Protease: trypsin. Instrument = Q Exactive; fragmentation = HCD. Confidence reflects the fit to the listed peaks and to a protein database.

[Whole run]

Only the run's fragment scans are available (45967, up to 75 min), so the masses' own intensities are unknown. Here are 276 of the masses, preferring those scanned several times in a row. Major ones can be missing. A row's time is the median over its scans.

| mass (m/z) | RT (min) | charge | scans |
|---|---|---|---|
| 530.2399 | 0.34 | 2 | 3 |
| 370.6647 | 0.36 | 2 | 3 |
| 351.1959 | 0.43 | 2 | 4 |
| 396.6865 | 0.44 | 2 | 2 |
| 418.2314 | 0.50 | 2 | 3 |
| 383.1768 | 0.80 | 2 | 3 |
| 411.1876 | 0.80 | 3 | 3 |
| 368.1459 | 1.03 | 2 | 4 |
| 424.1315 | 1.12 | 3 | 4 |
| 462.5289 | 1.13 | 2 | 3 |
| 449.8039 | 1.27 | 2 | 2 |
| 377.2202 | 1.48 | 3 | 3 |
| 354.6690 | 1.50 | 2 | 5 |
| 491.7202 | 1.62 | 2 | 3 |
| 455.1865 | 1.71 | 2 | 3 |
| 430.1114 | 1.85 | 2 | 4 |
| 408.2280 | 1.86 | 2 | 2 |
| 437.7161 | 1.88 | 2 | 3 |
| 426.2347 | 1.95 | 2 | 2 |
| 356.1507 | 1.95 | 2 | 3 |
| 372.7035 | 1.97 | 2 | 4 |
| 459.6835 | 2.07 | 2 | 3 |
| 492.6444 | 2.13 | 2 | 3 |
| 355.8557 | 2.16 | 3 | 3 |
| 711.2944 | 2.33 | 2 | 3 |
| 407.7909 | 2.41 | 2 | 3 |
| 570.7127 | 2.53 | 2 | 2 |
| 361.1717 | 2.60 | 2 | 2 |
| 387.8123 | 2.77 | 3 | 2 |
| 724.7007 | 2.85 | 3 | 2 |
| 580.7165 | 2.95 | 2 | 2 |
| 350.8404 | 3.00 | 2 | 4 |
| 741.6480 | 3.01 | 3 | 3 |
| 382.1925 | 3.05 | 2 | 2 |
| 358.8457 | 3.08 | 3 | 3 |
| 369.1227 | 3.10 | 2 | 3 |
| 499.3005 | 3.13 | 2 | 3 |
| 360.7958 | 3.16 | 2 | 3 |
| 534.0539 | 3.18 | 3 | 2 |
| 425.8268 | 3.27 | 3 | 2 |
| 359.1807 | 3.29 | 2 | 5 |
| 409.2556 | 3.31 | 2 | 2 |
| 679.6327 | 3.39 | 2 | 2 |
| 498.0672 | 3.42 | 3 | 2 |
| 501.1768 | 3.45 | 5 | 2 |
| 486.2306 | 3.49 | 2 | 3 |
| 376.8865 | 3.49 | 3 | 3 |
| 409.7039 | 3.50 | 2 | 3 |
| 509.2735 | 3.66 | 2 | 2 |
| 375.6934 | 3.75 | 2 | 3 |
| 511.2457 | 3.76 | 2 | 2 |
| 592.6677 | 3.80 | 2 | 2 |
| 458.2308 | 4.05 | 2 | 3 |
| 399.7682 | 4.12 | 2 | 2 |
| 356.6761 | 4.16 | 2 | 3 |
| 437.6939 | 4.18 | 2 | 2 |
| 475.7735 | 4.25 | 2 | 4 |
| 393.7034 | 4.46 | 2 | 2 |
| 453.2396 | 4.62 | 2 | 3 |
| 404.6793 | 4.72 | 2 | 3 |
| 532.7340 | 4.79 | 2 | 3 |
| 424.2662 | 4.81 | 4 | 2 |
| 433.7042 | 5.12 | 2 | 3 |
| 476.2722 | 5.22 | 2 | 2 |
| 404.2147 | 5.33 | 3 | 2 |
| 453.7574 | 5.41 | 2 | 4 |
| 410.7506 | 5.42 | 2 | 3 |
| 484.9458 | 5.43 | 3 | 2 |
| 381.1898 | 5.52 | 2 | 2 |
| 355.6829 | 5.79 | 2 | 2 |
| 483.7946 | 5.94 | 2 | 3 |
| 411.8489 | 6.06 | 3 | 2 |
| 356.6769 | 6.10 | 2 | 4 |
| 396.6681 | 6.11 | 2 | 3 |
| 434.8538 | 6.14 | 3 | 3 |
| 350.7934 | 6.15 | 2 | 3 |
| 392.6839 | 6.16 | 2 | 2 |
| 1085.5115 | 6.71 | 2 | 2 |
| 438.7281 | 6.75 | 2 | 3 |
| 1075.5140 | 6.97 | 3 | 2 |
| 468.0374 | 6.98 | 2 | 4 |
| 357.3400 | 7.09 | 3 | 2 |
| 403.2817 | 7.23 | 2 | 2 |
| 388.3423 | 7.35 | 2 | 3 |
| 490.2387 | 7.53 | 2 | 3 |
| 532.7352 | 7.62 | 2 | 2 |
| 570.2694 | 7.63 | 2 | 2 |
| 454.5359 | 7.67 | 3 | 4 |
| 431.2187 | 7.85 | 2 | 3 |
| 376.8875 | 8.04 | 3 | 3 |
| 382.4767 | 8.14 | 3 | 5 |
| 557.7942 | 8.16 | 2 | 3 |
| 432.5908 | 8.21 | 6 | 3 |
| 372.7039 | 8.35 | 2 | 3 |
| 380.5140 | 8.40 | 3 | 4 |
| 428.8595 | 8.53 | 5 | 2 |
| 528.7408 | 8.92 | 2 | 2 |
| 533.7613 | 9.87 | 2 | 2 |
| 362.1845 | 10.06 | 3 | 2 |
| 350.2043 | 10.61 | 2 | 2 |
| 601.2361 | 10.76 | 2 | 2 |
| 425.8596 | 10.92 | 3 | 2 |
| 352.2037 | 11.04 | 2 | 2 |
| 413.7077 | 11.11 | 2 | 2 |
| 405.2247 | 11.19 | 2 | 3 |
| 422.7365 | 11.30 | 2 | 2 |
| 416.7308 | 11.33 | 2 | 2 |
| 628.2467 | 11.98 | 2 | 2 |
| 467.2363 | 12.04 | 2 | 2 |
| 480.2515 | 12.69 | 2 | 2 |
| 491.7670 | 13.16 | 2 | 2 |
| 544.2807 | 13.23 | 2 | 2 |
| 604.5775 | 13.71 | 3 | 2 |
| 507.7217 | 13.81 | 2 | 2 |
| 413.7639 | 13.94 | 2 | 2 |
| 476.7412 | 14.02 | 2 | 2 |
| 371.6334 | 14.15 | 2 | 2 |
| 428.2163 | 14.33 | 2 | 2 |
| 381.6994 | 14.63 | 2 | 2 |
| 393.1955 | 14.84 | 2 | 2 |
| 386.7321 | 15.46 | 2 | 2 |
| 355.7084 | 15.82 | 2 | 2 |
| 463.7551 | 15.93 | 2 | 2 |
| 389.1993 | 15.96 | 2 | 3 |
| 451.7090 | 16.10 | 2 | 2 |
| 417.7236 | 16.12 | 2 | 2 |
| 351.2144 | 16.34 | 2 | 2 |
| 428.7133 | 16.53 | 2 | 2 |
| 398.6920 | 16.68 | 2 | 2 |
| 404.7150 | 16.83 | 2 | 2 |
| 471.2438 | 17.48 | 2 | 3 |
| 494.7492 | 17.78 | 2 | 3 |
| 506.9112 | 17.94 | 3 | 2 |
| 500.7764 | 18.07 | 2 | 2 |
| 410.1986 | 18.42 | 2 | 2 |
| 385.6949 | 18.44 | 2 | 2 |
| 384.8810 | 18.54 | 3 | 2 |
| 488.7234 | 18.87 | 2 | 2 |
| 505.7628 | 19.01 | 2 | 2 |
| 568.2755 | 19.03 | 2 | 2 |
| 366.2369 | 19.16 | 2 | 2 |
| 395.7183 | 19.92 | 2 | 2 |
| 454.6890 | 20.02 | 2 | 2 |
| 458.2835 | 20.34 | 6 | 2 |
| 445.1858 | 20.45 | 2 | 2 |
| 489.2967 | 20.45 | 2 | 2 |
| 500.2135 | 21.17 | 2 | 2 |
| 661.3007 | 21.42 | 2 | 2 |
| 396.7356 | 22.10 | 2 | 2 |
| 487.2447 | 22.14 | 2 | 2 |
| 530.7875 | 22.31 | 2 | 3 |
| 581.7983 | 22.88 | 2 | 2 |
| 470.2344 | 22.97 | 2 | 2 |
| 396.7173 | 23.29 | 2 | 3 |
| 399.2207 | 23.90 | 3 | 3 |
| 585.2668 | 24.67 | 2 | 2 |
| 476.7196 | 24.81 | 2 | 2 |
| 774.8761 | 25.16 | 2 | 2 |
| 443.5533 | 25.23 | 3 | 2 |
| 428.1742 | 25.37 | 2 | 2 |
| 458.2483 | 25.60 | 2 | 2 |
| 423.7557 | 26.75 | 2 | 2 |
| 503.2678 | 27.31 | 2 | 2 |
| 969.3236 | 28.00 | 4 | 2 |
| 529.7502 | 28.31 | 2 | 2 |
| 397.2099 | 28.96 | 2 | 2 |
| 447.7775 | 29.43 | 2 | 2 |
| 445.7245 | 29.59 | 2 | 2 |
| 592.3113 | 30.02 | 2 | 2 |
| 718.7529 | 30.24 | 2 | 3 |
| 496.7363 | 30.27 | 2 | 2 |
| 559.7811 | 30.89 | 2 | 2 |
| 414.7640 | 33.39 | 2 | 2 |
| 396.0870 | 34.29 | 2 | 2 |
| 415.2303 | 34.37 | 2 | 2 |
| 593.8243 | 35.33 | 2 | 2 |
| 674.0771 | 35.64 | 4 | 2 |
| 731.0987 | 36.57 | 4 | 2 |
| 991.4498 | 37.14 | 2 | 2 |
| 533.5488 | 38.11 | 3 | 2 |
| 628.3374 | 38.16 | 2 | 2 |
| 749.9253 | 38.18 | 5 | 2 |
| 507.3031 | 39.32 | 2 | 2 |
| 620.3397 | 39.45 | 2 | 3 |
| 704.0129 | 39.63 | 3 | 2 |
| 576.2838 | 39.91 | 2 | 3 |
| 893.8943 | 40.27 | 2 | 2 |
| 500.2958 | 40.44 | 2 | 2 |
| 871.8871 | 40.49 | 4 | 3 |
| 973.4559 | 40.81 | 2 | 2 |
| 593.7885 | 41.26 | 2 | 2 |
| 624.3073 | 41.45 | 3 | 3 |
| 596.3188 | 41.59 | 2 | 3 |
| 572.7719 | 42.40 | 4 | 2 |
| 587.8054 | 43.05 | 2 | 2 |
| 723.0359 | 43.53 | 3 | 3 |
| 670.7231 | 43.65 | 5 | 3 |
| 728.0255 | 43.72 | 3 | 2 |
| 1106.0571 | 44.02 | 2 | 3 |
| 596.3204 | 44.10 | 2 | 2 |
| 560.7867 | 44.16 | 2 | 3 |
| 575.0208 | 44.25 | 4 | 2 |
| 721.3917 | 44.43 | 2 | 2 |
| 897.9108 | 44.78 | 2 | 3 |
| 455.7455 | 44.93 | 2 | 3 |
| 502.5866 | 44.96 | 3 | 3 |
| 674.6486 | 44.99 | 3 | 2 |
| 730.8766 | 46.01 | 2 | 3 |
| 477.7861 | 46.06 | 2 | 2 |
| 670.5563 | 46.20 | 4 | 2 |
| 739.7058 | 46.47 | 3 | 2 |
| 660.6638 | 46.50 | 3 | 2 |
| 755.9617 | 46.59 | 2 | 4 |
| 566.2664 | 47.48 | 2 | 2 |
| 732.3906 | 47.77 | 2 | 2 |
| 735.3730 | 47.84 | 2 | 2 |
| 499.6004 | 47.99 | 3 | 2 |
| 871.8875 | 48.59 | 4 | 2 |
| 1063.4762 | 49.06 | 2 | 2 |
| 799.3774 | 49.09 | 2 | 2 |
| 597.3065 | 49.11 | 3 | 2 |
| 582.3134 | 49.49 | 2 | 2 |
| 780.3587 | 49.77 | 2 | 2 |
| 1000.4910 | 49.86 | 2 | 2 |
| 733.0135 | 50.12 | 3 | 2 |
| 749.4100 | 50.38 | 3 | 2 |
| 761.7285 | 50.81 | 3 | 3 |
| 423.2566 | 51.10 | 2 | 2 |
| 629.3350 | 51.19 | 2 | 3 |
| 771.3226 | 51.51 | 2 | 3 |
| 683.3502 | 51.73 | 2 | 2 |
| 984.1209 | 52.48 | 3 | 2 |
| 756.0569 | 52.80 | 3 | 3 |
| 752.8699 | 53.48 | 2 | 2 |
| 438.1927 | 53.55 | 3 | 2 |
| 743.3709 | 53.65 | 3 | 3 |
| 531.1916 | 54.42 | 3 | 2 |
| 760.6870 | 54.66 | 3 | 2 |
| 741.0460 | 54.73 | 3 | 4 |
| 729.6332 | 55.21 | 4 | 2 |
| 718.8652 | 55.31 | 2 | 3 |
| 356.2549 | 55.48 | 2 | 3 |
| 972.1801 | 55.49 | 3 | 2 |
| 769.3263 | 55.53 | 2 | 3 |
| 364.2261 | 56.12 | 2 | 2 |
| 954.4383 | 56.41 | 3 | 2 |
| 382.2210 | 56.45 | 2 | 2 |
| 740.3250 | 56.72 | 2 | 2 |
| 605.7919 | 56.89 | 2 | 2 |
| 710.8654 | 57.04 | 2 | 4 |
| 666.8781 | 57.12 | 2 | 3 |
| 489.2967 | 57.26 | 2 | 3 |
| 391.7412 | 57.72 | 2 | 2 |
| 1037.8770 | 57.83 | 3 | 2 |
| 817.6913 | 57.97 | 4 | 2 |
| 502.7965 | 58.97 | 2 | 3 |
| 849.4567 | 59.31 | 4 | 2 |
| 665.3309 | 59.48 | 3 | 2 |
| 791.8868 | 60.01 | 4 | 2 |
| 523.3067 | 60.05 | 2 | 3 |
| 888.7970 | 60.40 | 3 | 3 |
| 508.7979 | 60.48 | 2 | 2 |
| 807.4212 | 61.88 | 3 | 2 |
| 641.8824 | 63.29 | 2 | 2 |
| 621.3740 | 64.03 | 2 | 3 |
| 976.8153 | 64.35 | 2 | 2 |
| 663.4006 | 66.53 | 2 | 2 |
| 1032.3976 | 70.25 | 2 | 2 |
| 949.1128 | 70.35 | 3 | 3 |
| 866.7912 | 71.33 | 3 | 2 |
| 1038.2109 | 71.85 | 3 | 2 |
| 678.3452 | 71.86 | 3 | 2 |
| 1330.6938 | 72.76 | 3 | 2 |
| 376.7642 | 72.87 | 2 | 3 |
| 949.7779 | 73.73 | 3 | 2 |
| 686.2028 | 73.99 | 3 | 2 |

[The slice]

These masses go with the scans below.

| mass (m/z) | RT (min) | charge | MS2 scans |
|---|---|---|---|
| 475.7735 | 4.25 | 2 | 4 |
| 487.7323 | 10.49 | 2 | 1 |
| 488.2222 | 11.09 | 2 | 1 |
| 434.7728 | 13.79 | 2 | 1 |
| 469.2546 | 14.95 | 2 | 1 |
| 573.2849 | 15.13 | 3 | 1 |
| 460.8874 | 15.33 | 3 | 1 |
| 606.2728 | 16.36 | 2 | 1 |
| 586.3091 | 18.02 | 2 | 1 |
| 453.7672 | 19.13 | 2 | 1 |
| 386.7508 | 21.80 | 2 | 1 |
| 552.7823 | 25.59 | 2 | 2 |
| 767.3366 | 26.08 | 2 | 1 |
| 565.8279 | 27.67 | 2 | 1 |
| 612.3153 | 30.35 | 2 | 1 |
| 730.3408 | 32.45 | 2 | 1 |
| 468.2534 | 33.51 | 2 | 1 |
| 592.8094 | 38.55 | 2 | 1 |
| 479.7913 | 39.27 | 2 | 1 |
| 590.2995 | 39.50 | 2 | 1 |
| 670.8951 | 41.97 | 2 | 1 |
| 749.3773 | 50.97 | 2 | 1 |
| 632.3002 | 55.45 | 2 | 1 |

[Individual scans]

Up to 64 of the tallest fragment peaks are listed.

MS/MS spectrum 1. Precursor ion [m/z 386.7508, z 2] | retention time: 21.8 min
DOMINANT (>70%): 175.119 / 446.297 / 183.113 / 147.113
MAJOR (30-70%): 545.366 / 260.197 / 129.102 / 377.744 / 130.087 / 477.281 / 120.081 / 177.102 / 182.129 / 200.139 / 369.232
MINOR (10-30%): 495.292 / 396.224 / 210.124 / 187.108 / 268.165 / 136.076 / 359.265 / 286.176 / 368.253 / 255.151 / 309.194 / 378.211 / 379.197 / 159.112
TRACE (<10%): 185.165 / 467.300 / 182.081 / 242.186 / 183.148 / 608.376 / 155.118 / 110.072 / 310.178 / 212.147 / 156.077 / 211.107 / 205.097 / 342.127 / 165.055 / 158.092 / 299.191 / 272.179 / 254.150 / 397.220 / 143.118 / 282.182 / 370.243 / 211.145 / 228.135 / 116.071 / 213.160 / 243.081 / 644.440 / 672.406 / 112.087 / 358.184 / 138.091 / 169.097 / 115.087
Fragment annotation:
147.113 y_1+
260.197 y_2+
359.265 y_3+
446.297 y_4+
545.366 y_5+
644.440 y_6+
228.135 b_2+
129.102 y_1-H2O+
130.087 y_1-NH3+
242.186 y_2-H2O+
210.124 b_2-H2O+
211.107 b_2-NH3+
309.194 b_3-H2O+
310.178 b_3-NH3+
396.224 b_4-H2O+
495.292 b_5-H2O+
608.376 b_6-H2O+
200.139 a_2+
377.744 p-H2O++
159.112 internal VS-CO
169.097 internal VS-H2O
185.165 internal VL-CO
187.108 internal VS
213.160 internal VL
268.165 internal VVS-H2O
286.176 internal VVS
Best hit: QVVSVLK (99%)

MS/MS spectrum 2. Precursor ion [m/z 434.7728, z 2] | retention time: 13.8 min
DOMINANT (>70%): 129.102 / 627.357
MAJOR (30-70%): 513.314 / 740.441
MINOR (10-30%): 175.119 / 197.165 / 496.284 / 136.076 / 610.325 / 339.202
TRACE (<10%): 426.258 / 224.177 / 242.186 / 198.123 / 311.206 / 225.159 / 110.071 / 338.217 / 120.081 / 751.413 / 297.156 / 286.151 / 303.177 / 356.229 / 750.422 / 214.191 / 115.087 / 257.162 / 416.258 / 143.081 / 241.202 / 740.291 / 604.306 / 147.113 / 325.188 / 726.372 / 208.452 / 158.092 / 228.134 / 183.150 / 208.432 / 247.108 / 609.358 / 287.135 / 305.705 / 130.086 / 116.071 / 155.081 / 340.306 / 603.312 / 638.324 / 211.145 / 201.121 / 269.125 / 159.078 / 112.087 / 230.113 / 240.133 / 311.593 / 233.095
Fragment annotation:
175.119 y_1+
303.177 y_2+
416.258 y_3+
513.314 y_4+
257.162 y_4++
627.357 y_5+
740.441 y_6+
242.186 b_2+
356.229 b_3+
158.092 y_1-NH3+
286.151 y_2-NH3+
496.284 y_4-NH3+
610.325 y_5-NH3+
224.177 b_2-H2O+
225.159 b_2-NH3+
338.217 b_3-H2O+
339.202 b_3-NH3+
214.191 a_2+
426.258 p-NH3++
183.150 internal PL-CO
211.145 internal PL
228.134 internal LN
325.188 internal LNP
112.087 imm. R-NH3
Best hit: KLNPLQR (99%)

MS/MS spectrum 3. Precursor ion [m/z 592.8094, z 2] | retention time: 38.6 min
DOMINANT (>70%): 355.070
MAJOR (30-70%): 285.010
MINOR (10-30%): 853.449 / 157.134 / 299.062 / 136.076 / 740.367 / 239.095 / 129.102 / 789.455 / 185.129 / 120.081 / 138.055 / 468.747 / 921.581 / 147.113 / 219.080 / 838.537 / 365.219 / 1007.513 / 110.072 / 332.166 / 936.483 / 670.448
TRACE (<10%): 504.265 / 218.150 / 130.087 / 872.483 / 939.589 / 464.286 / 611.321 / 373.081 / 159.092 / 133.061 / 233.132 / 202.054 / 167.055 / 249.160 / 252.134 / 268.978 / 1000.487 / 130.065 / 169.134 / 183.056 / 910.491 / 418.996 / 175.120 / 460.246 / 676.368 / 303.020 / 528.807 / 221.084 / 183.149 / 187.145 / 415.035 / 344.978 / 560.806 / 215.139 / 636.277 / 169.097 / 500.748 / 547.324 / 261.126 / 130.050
Fragment annotation:
147.113 y_1+
218.150 y_2+
365.219 y_3+
464.286 y_4+
611.321 y_5+
740.367 y_6+
853.449 y_7+
1000.487 y_8+
500.748 y_8++
185.129 b_2+
332.166 b_3+
129.102 y_1-H2O+
130.087 y_1-NH3+
547.324 y_5-CH4SO+
676.368 y_6-CH4SO+
789.455 y_7-CH4SO+
936.483 y_8-CH4SO+
468.747 y_8-CH4SO++
157.134 a_2+
560.806 p-CH4SO++
120.081 imm. F
Best hit: IAM[Oxidation]LEM[Oxidation]VFAK (99%)

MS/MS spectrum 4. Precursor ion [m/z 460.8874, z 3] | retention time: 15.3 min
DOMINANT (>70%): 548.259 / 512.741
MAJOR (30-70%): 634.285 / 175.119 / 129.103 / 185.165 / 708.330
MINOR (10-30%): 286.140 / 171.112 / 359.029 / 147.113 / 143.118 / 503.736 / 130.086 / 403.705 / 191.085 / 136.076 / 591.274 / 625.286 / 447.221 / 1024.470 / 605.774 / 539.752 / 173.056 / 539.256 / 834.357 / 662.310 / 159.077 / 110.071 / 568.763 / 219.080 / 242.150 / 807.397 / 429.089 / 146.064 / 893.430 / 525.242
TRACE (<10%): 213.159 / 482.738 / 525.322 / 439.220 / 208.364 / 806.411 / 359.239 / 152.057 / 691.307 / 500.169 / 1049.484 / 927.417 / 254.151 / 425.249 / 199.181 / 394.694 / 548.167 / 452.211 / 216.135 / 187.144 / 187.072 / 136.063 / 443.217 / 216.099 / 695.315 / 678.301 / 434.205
Fragment annotation: none
Best hit: unknown

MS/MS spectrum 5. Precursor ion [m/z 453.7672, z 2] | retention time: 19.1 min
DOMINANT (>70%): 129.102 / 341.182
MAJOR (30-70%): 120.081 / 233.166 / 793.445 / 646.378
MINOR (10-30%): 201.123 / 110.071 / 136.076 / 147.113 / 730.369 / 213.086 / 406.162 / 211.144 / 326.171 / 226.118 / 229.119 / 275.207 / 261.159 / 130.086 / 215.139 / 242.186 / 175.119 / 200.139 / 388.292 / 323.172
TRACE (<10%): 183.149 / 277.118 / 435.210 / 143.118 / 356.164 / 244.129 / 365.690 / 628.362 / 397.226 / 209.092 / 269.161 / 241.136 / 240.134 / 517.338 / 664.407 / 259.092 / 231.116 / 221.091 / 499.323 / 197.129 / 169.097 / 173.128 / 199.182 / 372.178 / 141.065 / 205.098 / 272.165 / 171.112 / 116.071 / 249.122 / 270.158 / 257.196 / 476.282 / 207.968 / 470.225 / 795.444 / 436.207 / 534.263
Fragment annotation:
147.113 y_1+
275.207 y_2+
388.292 y_3+
517.338 y_4+
646.378 y_5+
793.445 y_6+
397.226 y_6++
261.159 b_2+
129.102 y_1-H2O+
130.086 y_1-NH3+
257.196 y_2-H2O+
499.323 y_4-H2O+
628.362 y_5-H2O+
233.166 a_2+
372.178 internal EEI
406.162 internal FEE
120.081 imm. F
Best hit: IFEEIKK (50%) or IFEELKK (50%)

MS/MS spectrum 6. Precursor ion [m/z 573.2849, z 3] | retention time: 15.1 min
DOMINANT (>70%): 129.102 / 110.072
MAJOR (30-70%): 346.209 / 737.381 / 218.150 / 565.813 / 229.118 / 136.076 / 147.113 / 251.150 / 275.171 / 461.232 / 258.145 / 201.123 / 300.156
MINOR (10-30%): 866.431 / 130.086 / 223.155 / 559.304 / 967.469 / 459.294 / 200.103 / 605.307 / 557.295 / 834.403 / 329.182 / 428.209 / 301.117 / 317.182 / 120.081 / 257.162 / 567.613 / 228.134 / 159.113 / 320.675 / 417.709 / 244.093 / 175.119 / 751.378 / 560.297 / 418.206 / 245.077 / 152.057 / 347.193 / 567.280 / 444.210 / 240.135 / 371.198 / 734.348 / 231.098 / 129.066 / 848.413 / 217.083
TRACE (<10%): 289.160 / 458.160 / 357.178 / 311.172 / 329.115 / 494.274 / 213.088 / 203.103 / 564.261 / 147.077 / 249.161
Fragment annotation:
147.113 y_1+
218.150 y_2+
347.193 y_3+
461.232 y_4+
737.381 y_6+
866.431 y_7+
967.469 y_8+
734.348 y_12++
251.150 b_2+
494.274 b_4+
751.378 b_6+
129.102 y_1-H2O+
130.086 y_1-NH3+
201.123 y_2-NH3+
329.182 y_3-H2O+
444.210 y_4-NH3+
557.295 y_5-NH3+
848.413 y_7-H2O+
605.307 b_5-H2O+
834.403 b_7-H2O+
417.709 b_7-H2O++
418.206 b_7-NH3++
564.261 b_9-NH3++
223.155 a_2+
567.280 p-H2O+++
567.613 p-NH3+++
203.103 internal TE-CO
213.088 internal TE-H2O
217.083 internal DE-CO
228.134 internal LN
231.098 internal TE
244.093 internal NE
245.077 internal DE
357.178 internal LNE
110.072 imm. H
136.076 imm. Y
Best hit: HLKDEQTEYLNEAK (99%)

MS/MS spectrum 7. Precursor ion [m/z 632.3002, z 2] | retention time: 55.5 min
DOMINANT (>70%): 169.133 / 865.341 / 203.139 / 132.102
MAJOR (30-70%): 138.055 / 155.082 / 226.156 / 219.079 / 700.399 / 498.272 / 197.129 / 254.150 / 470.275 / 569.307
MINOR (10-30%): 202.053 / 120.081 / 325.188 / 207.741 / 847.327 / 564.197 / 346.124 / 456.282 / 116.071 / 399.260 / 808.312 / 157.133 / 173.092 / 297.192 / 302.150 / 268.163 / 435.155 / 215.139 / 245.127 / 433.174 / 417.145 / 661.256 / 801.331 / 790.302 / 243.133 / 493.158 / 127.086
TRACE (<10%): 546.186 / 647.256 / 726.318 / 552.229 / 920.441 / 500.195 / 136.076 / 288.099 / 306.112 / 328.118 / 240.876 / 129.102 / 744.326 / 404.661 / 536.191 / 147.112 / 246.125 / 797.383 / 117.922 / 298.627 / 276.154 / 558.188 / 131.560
Fragment annotation:
132.102 y_1+
203.139 y_2+
399.260 y_4+
456.282 y_5+
700.399 y_7+
219.079 b_2+
306.112 b_3+
435.155 b_4+
564.197 b_5+
661.256 b_6+
808.312 b_7+
865.341 b_8+
155.082 b_2-CH4SO+
288.099 b_3-H2O+
417.145 b_4-H2O+
500.195 b_5-CH4SO+
546.186 b_5-H2O+
744.326 b_7-CH4SO+
790.302 b_7-H2O+
847.327 b_8-H2O+
254.150 internal GPV
302.150 internal PFG
325.188 internal GPVA
346.124 internal SEE
493.158 internal M[Oxidation]SEE
498.272 internal PFGPV
569.307 internal PFGPVA
120.081 imm. F
Best hit: AM[Oxidation]SEEPFGPVAL (99%)

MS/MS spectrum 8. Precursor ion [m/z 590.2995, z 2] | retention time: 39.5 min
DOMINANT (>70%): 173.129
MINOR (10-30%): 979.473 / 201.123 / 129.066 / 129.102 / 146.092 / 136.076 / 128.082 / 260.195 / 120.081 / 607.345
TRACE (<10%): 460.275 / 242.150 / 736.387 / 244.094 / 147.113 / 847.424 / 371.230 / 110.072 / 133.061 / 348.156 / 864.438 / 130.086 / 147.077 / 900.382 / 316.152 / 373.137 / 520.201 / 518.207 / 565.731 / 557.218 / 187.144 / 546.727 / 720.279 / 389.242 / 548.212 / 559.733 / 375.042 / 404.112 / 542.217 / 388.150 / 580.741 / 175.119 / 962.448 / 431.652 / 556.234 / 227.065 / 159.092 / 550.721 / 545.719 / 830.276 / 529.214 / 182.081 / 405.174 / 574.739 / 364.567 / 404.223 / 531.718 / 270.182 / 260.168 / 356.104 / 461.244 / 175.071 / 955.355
Fragment annotation:
147.113 y_1+
260.195 y_2+
389.242 y_3+
460.275 y_4+
607.345 y_5+
736.387 y_6+
864.438 y_7+
979.473 y_8+
201.123 b_2+
316.152 b_3+
129.102 y_1-H2O+
130.086 y_1-NH3+
371.230 y_3-H2O+
847.424 y_7-NH3+
962.448 y_8-NH3+
556.234 b_5-NH3+
173.129 a_2+
244.094 internal DQ
348.156 internal EFA
373.137 internal DQE
405.174 internal QEF
520.201 internal DQEF
120.081 imm. F
Best hit: SLDQEFAELK (99%)

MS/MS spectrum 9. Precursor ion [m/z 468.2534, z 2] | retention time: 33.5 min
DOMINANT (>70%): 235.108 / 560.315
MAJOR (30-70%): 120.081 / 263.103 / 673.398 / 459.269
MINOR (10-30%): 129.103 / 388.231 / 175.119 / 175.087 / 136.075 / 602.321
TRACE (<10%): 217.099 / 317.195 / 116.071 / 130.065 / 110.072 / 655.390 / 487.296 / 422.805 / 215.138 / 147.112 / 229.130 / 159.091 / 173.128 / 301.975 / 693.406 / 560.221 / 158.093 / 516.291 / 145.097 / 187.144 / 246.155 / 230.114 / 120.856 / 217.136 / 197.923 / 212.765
Fragment annotation:
175.119 y_1+
246.155 y_2+
317.195 y_3+
388.231 y_4+
459.269 y_5+
560.315 y_6+
673.398 y_7+
263.103 b_2+
158.093 y_1-NH3+
229.130 y_2-NH3+
655.390 y_7-H2O+
235.108 a_2+
187.144 internal LT-CO
215.138 internal LT
120.081 imm. F
Best hit: DFLTAAAAR (99%)

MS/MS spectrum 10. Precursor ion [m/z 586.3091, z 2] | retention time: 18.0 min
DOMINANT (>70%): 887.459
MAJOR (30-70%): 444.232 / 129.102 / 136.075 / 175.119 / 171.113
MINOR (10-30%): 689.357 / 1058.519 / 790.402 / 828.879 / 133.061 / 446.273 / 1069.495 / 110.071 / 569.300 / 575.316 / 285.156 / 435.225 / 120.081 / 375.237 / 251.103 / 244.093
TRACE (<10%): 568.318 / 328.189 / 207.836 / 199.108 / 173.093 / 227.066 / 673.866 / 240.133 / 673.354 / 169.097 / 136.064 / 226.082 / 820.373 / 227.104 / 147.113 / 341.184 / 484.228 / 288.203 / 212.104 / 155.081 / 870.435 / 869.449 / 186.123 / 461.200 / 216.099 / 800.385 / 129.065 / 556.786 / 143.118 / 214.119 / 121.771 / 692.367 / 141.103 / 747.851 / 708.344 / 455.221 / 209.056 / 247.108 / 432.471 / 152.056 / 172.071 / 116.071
Fragment annotation:
175.119 y_1+
288.203 y_2+
375.237 y_3+
446.273 y_4+
575.316 y_5+
689.357 y_6+
790.402 y_7+
887.459 y_8+
444.232 y_8++
1058.519 y_10+
171.113 b_2+
285.156 b_3+
869.449 y_8-H2O+
870.435 y_8-NH3+
435.225 y_8-H2O++
143.118 a_2+
172.071 internal GN
199.108 internal PT
212.104 internal NP
216.099 internal TN
226.082 internal NE-H2O
244.093 internal NE
Best hit: IGNPTNEASIR (99%)

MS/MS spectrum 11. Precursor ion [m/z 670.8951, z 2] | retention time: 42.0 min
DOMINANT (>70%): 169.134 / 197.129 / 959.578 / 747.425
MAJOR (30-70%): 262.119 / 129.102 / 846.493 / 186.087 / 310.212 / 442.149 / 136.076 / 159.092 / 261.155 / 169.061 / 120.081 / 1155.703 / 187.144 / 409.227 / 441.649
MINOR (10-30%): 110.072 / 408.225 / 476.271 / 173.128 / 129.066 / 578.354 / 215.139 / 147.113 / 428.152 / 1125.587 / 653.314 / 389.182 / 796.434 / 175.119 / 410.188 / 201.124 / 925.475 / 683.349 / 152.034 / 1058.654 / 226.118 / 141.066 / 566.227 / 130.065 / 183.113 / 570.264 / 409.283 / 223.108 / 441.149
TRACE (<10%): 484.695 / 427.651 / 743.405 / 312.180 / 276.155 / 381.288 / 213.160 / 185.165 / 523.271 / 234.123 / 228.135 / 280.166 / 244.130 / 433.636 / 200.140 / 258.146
Fragment annotation:
147.113 y_1+
276.155 y_2+
476.271 y_4+
747.425 y_7+
846.493 y_8+
959.578 y_9+
1058.654 y_10+
1155.703 y_11+
578.354 y_11++
186.087 b_2+
129.102 y_1-H2O+
258.146 y_2-H2O+
169.061 b_2-NH3+
310.212 internal PVL
409.283 internal PVLV
Best hit: GQPVLVGTISIEK (99%)

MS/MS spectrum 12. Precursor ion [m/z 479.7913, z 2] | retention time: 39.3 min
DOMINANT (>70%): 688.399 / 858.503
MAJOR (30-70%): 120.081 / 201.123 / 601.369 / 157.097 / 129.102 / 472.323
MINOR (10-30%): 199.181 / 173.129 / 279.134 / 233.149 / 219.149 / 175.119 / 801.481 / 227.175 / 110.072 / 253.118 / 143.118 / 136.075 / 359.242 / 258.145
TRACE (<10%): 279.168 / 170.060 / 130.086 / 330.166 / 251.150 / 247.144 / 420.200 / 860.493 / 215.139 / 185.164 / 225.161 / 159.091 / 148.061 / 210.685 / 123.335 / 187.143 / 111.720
Fragment annotation:
175.119 y_1+
359.242 y_3+
472.323 y_4+
601.369 y_5+
688.399 y_6+
801.481 y_7+
858.503 y_8+
157.097 b_2+
129.102 a_2+
173.129 internal LS-CO
201.123 internal LS
258.145 internal GLS
330.166 internal LSE
Best hit: VGLSELAIR with an M+1 precursor (99%)

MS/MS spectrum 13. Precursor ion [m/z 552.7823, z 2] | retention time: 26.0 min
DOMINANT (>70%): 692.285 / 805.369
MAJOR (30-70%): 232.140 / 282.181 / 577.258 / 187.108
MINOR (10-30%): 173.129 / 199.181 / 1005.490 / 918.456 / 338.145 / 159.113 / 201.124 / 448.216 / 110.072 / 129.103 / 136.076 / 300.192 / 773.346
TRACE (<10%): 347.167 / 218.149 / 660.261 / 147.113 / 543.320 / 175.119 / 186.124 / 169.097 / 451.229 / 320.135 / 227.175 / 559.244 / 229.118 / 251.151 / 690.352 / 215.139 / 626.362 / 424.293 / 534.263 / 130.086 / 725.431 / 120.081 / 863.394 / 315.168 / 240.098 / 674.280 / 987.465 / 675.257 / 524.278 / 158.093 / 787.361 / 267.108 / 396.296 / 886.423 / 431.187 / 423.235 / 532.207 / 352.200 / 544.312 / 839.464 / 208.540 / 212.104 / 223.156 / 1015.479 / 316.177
Fragment annotation:
175.119 y_1+
232.140 y_2+
347.167 y_3+
448.216 y_4+
577.258 y_5+
692.285 y_6+
805.369 y_7+
918.456 y_8+
1005.490 y_9+
187.108 b_2+
300.192 b_3+
158.093 y_1-NH3+
431.187 y_4-NH3+
559.244 y_5-H2O+
674.280 y_6-H2O+
675.257 y_6-NH3+
787.361 y_7-H2O+
169.097 b_2-H2O+
282.181 b_3-H2O+
159.113 a_2+
173.129 internal SI-CO
199.181 internal II-CO
201.124 internal SI
227.175 internal II
229.118 internal ID
Best hit: VSIIDETN[Deamidated]GR (99%)

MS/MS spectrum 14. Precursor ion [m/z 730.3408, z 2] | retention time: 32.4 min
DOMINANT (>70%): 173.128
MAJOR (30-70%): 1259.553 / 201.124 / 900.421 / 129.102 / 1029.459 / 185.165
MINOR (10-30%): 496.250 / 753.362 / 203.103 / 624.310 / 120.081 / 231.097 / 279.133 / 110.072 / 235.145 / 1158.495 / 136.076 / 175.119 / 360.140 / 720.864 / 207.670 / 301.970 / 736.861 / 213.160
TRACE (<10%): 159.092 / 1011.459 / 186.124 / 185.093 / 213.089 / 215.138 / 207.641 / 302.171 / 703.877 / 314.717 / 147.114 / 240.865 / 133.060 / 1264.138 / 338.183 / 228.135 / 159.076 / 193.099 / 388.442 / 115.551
Fragment annotation:
175.119 y_1+
338.183 y_2+
496.250 y_4+
624.310 y_5+
900.421 y_7+
1029.459 y_8+
1158.495 y_9+
1259.553 y_10+
201.124 b_2+
302.171 b_3+
1011.459 y_8-H2O+
173.128 a_2+
159.076 internal GT
203.103 internal TE-CO
213.089 internal TE-H2O
215.138 internal IT
231.097 internal TE
360.140 internal TEE
120.081 imm. F
136.076 imm. Y
Best hit: SITEEFEQGTYR (99%)

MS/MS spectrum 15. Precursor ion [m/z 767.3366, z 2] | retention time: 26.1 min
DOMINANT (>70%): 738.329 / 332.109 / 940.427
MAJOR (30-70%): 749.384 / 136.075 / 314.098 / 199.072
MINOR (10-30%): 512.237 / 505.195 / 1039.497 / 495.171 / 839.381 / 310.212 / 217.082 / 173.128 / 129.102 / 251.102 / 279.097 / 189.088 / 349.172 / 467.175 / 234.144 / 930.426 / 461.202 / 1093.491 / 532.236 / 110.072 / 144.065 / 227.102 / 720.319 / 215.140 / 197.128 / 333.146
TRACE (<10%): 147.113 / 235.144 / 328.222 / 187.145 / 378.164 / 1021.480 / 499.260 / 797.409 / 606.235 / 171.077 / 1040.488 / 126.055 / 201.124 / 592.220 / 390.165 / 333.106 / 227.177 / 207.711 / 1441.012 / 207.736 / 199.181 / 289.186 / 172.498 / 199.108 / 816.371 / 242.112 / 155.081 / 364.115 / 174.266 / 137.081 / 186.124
Fragment annotation:
147.113 y_1+
234.144 y_2+
349.172 y_3+
512.237 y_4+
738.329 y_6+
839.381 y_7+
940.427 y_8+
1039.497 y_9+
217.082 b_2+
332.109 b_3+
495.171 b_4+
129.102 y_1-H2O+
720.319 y_6-H2O+
1021.480 y_9-H2O+
199.072 b_2-H2O+
314.098 b_3-H2O+
189.088 a_2+
467.175 a_4+
173.128 internal VT-CO
199.108 internal TP
201.124 internal VT
227.102 internal PE
251.102 internal DY-CO
279.097 internal DY
378.164 internal DYV
390.165 internal PEY
505.195 internal PEYN[Deamidated]
136.075 imm. Y
137.081 imm. Y isotope
Best hit: DTDYVTTPEYN[Deamidated]SK (99%)

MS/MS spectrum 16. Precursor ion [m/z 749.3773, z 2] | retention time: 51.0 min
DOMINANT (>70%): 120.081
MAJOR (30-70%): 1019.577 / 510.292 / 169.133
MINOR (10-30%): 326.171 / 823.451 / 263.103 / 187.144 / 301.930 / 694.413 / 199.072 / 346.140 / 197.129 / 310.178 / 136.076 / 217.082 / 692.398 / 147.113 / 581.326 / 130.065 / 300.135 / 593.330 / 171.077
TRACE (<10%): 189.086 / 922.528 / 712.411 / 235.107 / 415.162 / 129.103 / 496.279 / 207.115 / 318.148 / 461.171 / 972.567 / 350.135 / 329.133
Fragment annotation:
147.113 y_1+
310.178 y_2+
510.292 y_4+
581.326 y_5+
694.413 y_6+
823.451 y_7+
922.528 y_8+
1019.577 y_9+
217.082 b_2+
129.103 y_1-H2O+
199.072 b_2-H2O+
346.140 b_3-H2O+
461.171 b_4-H2O+
189.086 a_2+
169.133 internal PV-CO
197.129 internal PV
207.115 internal SF-CO
235.107 internal SF
263.103 internal FD
326.171 internal PVE
350.135 internal SFD
120.081 imm. F
136.076 imm. Y
Best hit: ESFDPVEIATVYK (99%)

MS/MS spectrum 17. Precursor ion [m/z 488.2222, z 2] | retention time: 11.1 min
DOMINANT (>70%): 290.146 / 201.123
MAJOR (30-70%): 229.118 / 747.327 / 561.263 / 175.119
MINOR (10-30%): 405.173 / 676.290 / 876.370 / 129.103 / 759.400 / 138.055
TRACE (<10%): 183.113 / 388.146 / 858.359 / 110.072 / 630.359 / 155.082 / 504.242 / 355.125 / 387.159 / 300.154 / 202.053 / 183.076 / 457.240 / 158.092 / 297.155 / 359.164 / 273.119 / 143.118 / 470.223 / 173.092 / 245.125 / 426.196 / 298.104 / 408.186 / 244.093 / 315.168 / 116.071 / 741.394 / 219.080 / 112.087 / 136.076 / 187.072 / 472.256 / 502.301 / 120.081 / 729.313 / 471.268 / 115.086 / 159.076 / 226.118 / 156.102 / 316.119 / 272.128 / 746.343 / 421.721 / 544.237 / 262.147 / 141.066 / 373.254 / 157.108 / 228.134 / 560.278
Fragment annotation:
175.119 y_1+
290.146 y_2+
405.173 y_3+
504.242 y_4+
561.263 y_5+
676.290 y_6+
747.327 y_7+
876.370 y_8+
229.118 b_2+
300.154 b_3+
157.108 y_1-H2O+
158.092 y_1-NH3+
273.119 y_2-NH3+
387.159 y_3-H2O+
388.146 y_3-NH3+
544.237 y_5-NH3+
272.128 y_5-H2O++
729.313 y_7-H2O+
858.359 y_8-H2O+
201.123 a_2+
159.076 internal AD-CO
187.072 internal AD
244.093 internal ADG
112.087 imm. R-NH3
Best hit: VEADGVN[Deamidated]DR (99%)

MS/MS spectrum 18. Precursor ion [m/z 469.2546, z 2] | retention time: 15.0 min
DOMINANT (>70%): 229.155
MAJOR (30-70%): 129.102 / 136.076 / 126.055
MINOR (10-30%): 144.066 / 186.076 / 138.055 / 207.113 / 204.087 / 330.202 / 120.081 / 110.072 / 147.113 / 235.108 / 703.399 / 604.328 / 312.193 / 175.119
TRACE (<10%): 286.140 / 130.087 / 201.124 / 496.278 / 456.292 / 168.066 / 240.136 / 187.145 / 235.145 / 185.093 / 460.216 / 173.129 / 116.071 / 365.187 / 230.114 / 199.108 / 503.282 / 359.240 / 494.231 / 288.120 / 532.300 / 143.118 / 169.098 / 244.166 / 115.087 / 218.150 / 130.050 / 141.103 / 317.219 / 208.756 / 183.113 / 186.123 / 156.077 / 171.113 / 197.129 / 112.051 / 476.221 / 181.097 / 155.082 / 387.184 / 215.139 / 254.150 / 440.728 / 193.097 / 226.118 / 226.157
Fragment annotation:
147.113 y_1+
218.150 y_2+
317.219 y_3+
503.282 y_5+
604.328 y_6+
703.399 y_7+
235.108 b_2+
129.102 y_1-H2O+
130.087 y_1-NH3+
201.124 y_2-NH3+
207.113 a_2+
286.140 internal GEV
288.120 internal TGE
136.076 imm. Y
Best hit: AYVTGEVAK (99%)

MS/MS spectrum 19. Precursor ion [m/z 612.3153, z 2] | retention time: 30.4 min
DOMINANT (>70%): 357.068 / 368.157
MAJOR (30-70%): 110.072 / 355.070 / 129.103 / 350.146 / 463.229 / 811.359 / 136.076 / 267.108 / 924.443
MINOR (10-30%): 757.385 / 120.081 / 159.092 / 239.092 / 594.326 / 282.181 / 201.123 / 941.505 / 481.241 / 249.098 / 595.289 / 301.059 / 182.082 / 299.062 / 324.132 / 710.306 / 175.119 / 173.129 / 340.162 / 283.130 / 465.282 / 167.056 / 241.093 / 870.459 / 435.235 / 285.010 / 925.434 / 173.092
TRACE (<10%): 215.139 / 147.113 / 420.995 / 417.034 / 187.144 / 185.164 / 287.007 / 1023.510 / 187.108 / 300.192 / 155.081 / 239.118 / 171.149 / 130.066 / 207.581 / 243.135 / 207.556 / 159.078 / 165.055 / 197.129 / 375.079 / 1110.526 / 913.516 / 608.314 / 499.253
Fragment annotation:
175.119 y_1+
595.289 y_4+
710.306 y_5+
811.359 y_6+
924.443 y_7+
1023.510 y_8+
201.123 b_2+
300.192 b_3+
282.181 b_3-H2O+
173.129 a_2+
136.076 imm. Y
Best hit: LSVLTDEQYR (99%)

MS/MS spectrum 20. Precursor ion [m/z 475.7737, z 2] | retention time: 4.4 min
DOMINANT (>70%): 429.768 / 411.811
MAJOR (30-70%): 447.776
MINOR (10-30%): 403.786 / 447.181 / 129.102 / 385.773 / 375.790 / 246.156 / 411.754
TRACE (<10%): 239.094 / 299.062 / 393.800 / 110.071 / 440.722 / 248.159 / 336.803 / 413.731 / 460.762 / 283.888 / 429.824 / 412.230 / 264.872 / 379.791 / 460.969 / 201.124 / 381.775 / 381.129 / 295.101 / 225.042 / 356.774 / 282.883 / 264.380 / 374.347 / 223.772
Fragment annotation: none
Best hit: unassigned

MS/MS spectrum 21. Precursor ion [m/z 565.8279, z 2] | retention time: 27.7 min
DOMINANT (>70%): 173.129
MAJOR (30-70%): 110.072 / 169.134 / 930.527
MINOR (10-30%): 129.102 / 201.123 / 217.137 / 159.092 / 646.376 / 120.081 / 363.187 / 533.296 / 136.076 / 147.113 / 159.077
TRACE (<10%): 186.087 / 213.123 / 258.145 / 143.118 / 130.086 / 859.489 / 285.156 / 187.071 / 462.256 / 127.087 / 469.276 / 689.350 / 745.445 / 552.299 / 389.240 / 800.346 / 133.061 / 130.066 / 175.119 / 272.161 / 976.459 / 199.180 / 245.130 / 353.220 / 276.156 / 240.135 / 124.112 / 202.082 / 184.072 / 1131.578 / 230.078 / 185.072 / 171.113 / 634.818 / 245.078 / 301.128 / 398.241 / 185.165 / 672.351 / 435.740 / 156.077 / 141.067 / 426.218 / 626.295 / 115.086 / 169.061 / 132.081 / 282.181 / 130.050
Fragment annotation:
147.113 y_1+
276.156 y_2+
363.187 y_3+
462.256 y_4+
533.296 y_5+
646.376 y_6+
745.445 y_7+
859.489 y_8+
930.527 y_9+
201.123 b_2+
272.161 b_3+
129.102 y_1-H2O+
130.086 y_1-NH3+
258.145 y_2-H2O+
173.129 a_2+
143.118 internal VA-CO
171.113 internal VA
186.087 internal AN
285.156 internal VAN
398.241 internal ANVI
Best hit: TVANVIAVSEK (99%)

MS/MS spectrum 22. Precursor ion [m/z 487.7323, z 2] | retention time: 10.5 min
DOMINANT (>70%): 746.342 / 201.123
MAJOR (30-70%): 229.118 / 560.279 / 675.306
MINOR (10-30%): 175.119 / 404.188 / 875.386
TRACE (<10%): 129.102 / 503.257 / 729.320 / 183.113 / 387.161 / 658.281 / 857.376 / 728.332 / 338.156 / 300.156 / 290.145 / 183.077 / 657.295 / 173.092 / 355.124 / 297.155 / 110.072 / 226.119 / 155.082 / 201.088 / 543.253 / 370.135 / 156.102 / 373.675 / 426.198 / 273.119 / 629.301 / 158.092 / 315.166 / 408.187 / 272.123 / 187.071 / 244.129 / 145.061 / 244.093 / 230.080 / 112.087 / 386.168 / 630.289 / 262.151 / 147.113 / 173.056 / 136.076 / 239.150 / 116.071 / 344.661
Against scan 17, this peptide measures about 0.98 Da lighter. Recurring here: scan 17's b_2+, b_3+, y_1+ and y_2+. Moved by the same mass: scan 17's y_3+ to 404.188, y_4+ to 503.257, y_5+ to 560.279, y_6+ to 675.306, y_7+ to 746.342.
Fragment annotation:
175.119 y_1+
290.145 y_2+
404.188 y_3+
503.257 y_4+
560.279 y_5+
675.306 y_6+
338.156 y_6++
746.342 y_7+
373.675 y_7++
875.386 y_8+
229.118 b_2+
300.156 b_3+
158.092 y_1-NH3+
273.119 y_2-NH3+
387.161 y_3-NH3+
543.253 y_5-NH3+
657.295 y_6-H2O+
658.281 y_6-NH3+
728.332 y_7-H2O+
729.320 y_7-NH3+
857.376 y_8-H2O+
201.123 a_2+
145.061 internal DG-CO
173.056 internal DG
173.092 internal EA-CO
183.077 internal EA-H2O
187.071 internal AD
201.088 internal EA
244.093 internal ADG
272.123 internal DGV
386.168 internal DGVN
112.087 imm. R-NH3
Best hit: VEADGVNDR (99%)

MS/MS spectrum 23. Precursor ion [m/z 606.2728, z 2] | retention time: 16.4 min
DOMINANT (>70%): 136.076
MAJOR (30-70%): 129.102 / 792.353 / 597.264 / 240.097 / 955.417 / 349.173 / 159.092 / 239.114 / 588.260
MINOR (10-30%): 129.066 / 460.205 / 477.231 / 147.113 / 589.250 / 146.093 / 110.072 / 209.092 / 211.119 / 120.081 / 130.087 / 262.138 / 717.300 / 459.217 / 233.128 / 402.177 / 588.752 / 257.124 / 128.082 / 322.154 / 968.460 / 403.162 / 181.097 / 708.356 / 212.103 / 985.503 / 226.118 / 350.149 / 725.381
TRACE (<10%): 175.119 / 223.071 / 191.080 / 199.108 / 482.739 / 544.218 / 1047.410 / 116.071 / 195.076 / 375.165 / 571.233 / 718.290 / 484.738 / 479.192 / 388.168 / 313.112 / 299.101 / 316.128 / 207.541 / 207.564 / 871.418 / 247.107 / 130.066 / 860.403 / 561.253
Fragment annotation:
147.113 y_1+
262.138 y_2+
349.173 y_3+
477.231 y_4+
792.353 y_6+
955.417 y_7+
257.124 b_2+
129.102 y_1-H2O+
130.087 y_1-NH3+
459.217 y_4-H2O+
460.205 y_4-NH3+
388.168 y_6-NH3++
239.114 b_2-H2O+
240.097 b_2-NH3+
402.177 b_3-H2O+
403.162 b_3-NH3+
588.260 b_4-H2O+
717.300 b_5-H2O+
718.290 b_5-NH3+
1047.410 b_8-H2O+
597.264 p-H2O++
316.128 internal WE
322.154 internal YW-CO
350.149 internal YW
479.192 internal YWE
136.076 imm. Y
159.092 imm. W
Best hit: QQYWEQSDK (99%)

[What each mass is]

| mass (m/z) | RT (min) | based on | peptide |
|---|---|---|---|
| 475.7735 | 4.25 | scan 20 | unassigned |
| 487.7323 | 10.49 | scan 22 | VEADGVNDR |
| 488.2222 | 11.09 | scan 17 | VEADGVN[Deamidated]DR |
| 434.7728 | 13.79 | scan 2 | KLNPLQR |
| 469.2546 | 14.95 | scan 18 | AYVTGEVAK |
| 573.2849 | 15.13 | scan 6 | HLKDEQTEYLNEAK |
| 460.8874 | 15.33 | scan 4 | unassigned |
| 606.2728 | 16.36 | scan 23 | QQYWEQSDK |
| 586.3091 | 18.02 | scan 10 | IGNPTNEASIR |
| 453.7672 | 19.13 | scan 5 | IFEEIKK (I or L uncertain) |
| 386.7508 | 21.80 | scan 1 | QVVSVLK |
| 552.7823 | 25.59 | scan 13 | VSIIDETN[Deamidated]GR |
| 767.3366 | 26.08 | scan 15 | DTDYVTTPEYN[Deamidated]SK |
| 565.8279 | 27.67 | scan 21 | TVANVIAVSEK |
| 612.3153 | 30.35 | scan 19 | LSVLTDEQYR |
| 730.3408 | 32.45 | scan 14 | SITEEFEQGTYR |
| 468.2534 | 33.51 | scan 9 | DFLTAAAAR |
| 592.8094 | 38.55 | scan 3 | IAM[Oxidation]LEM[Oxidation]VFAK |
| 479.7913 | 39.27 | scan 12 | VGLSELAIR with an M+1 precursor |
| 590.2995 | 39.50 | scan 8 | SLDQEFAELK |
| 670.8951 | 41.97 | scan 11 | GQPVLVGTISIEK |
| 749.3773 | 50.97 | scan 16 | ESFDPVEIATVYK |
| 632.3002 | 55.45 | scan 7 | AM[Oxidation]SEEPFGPVAL |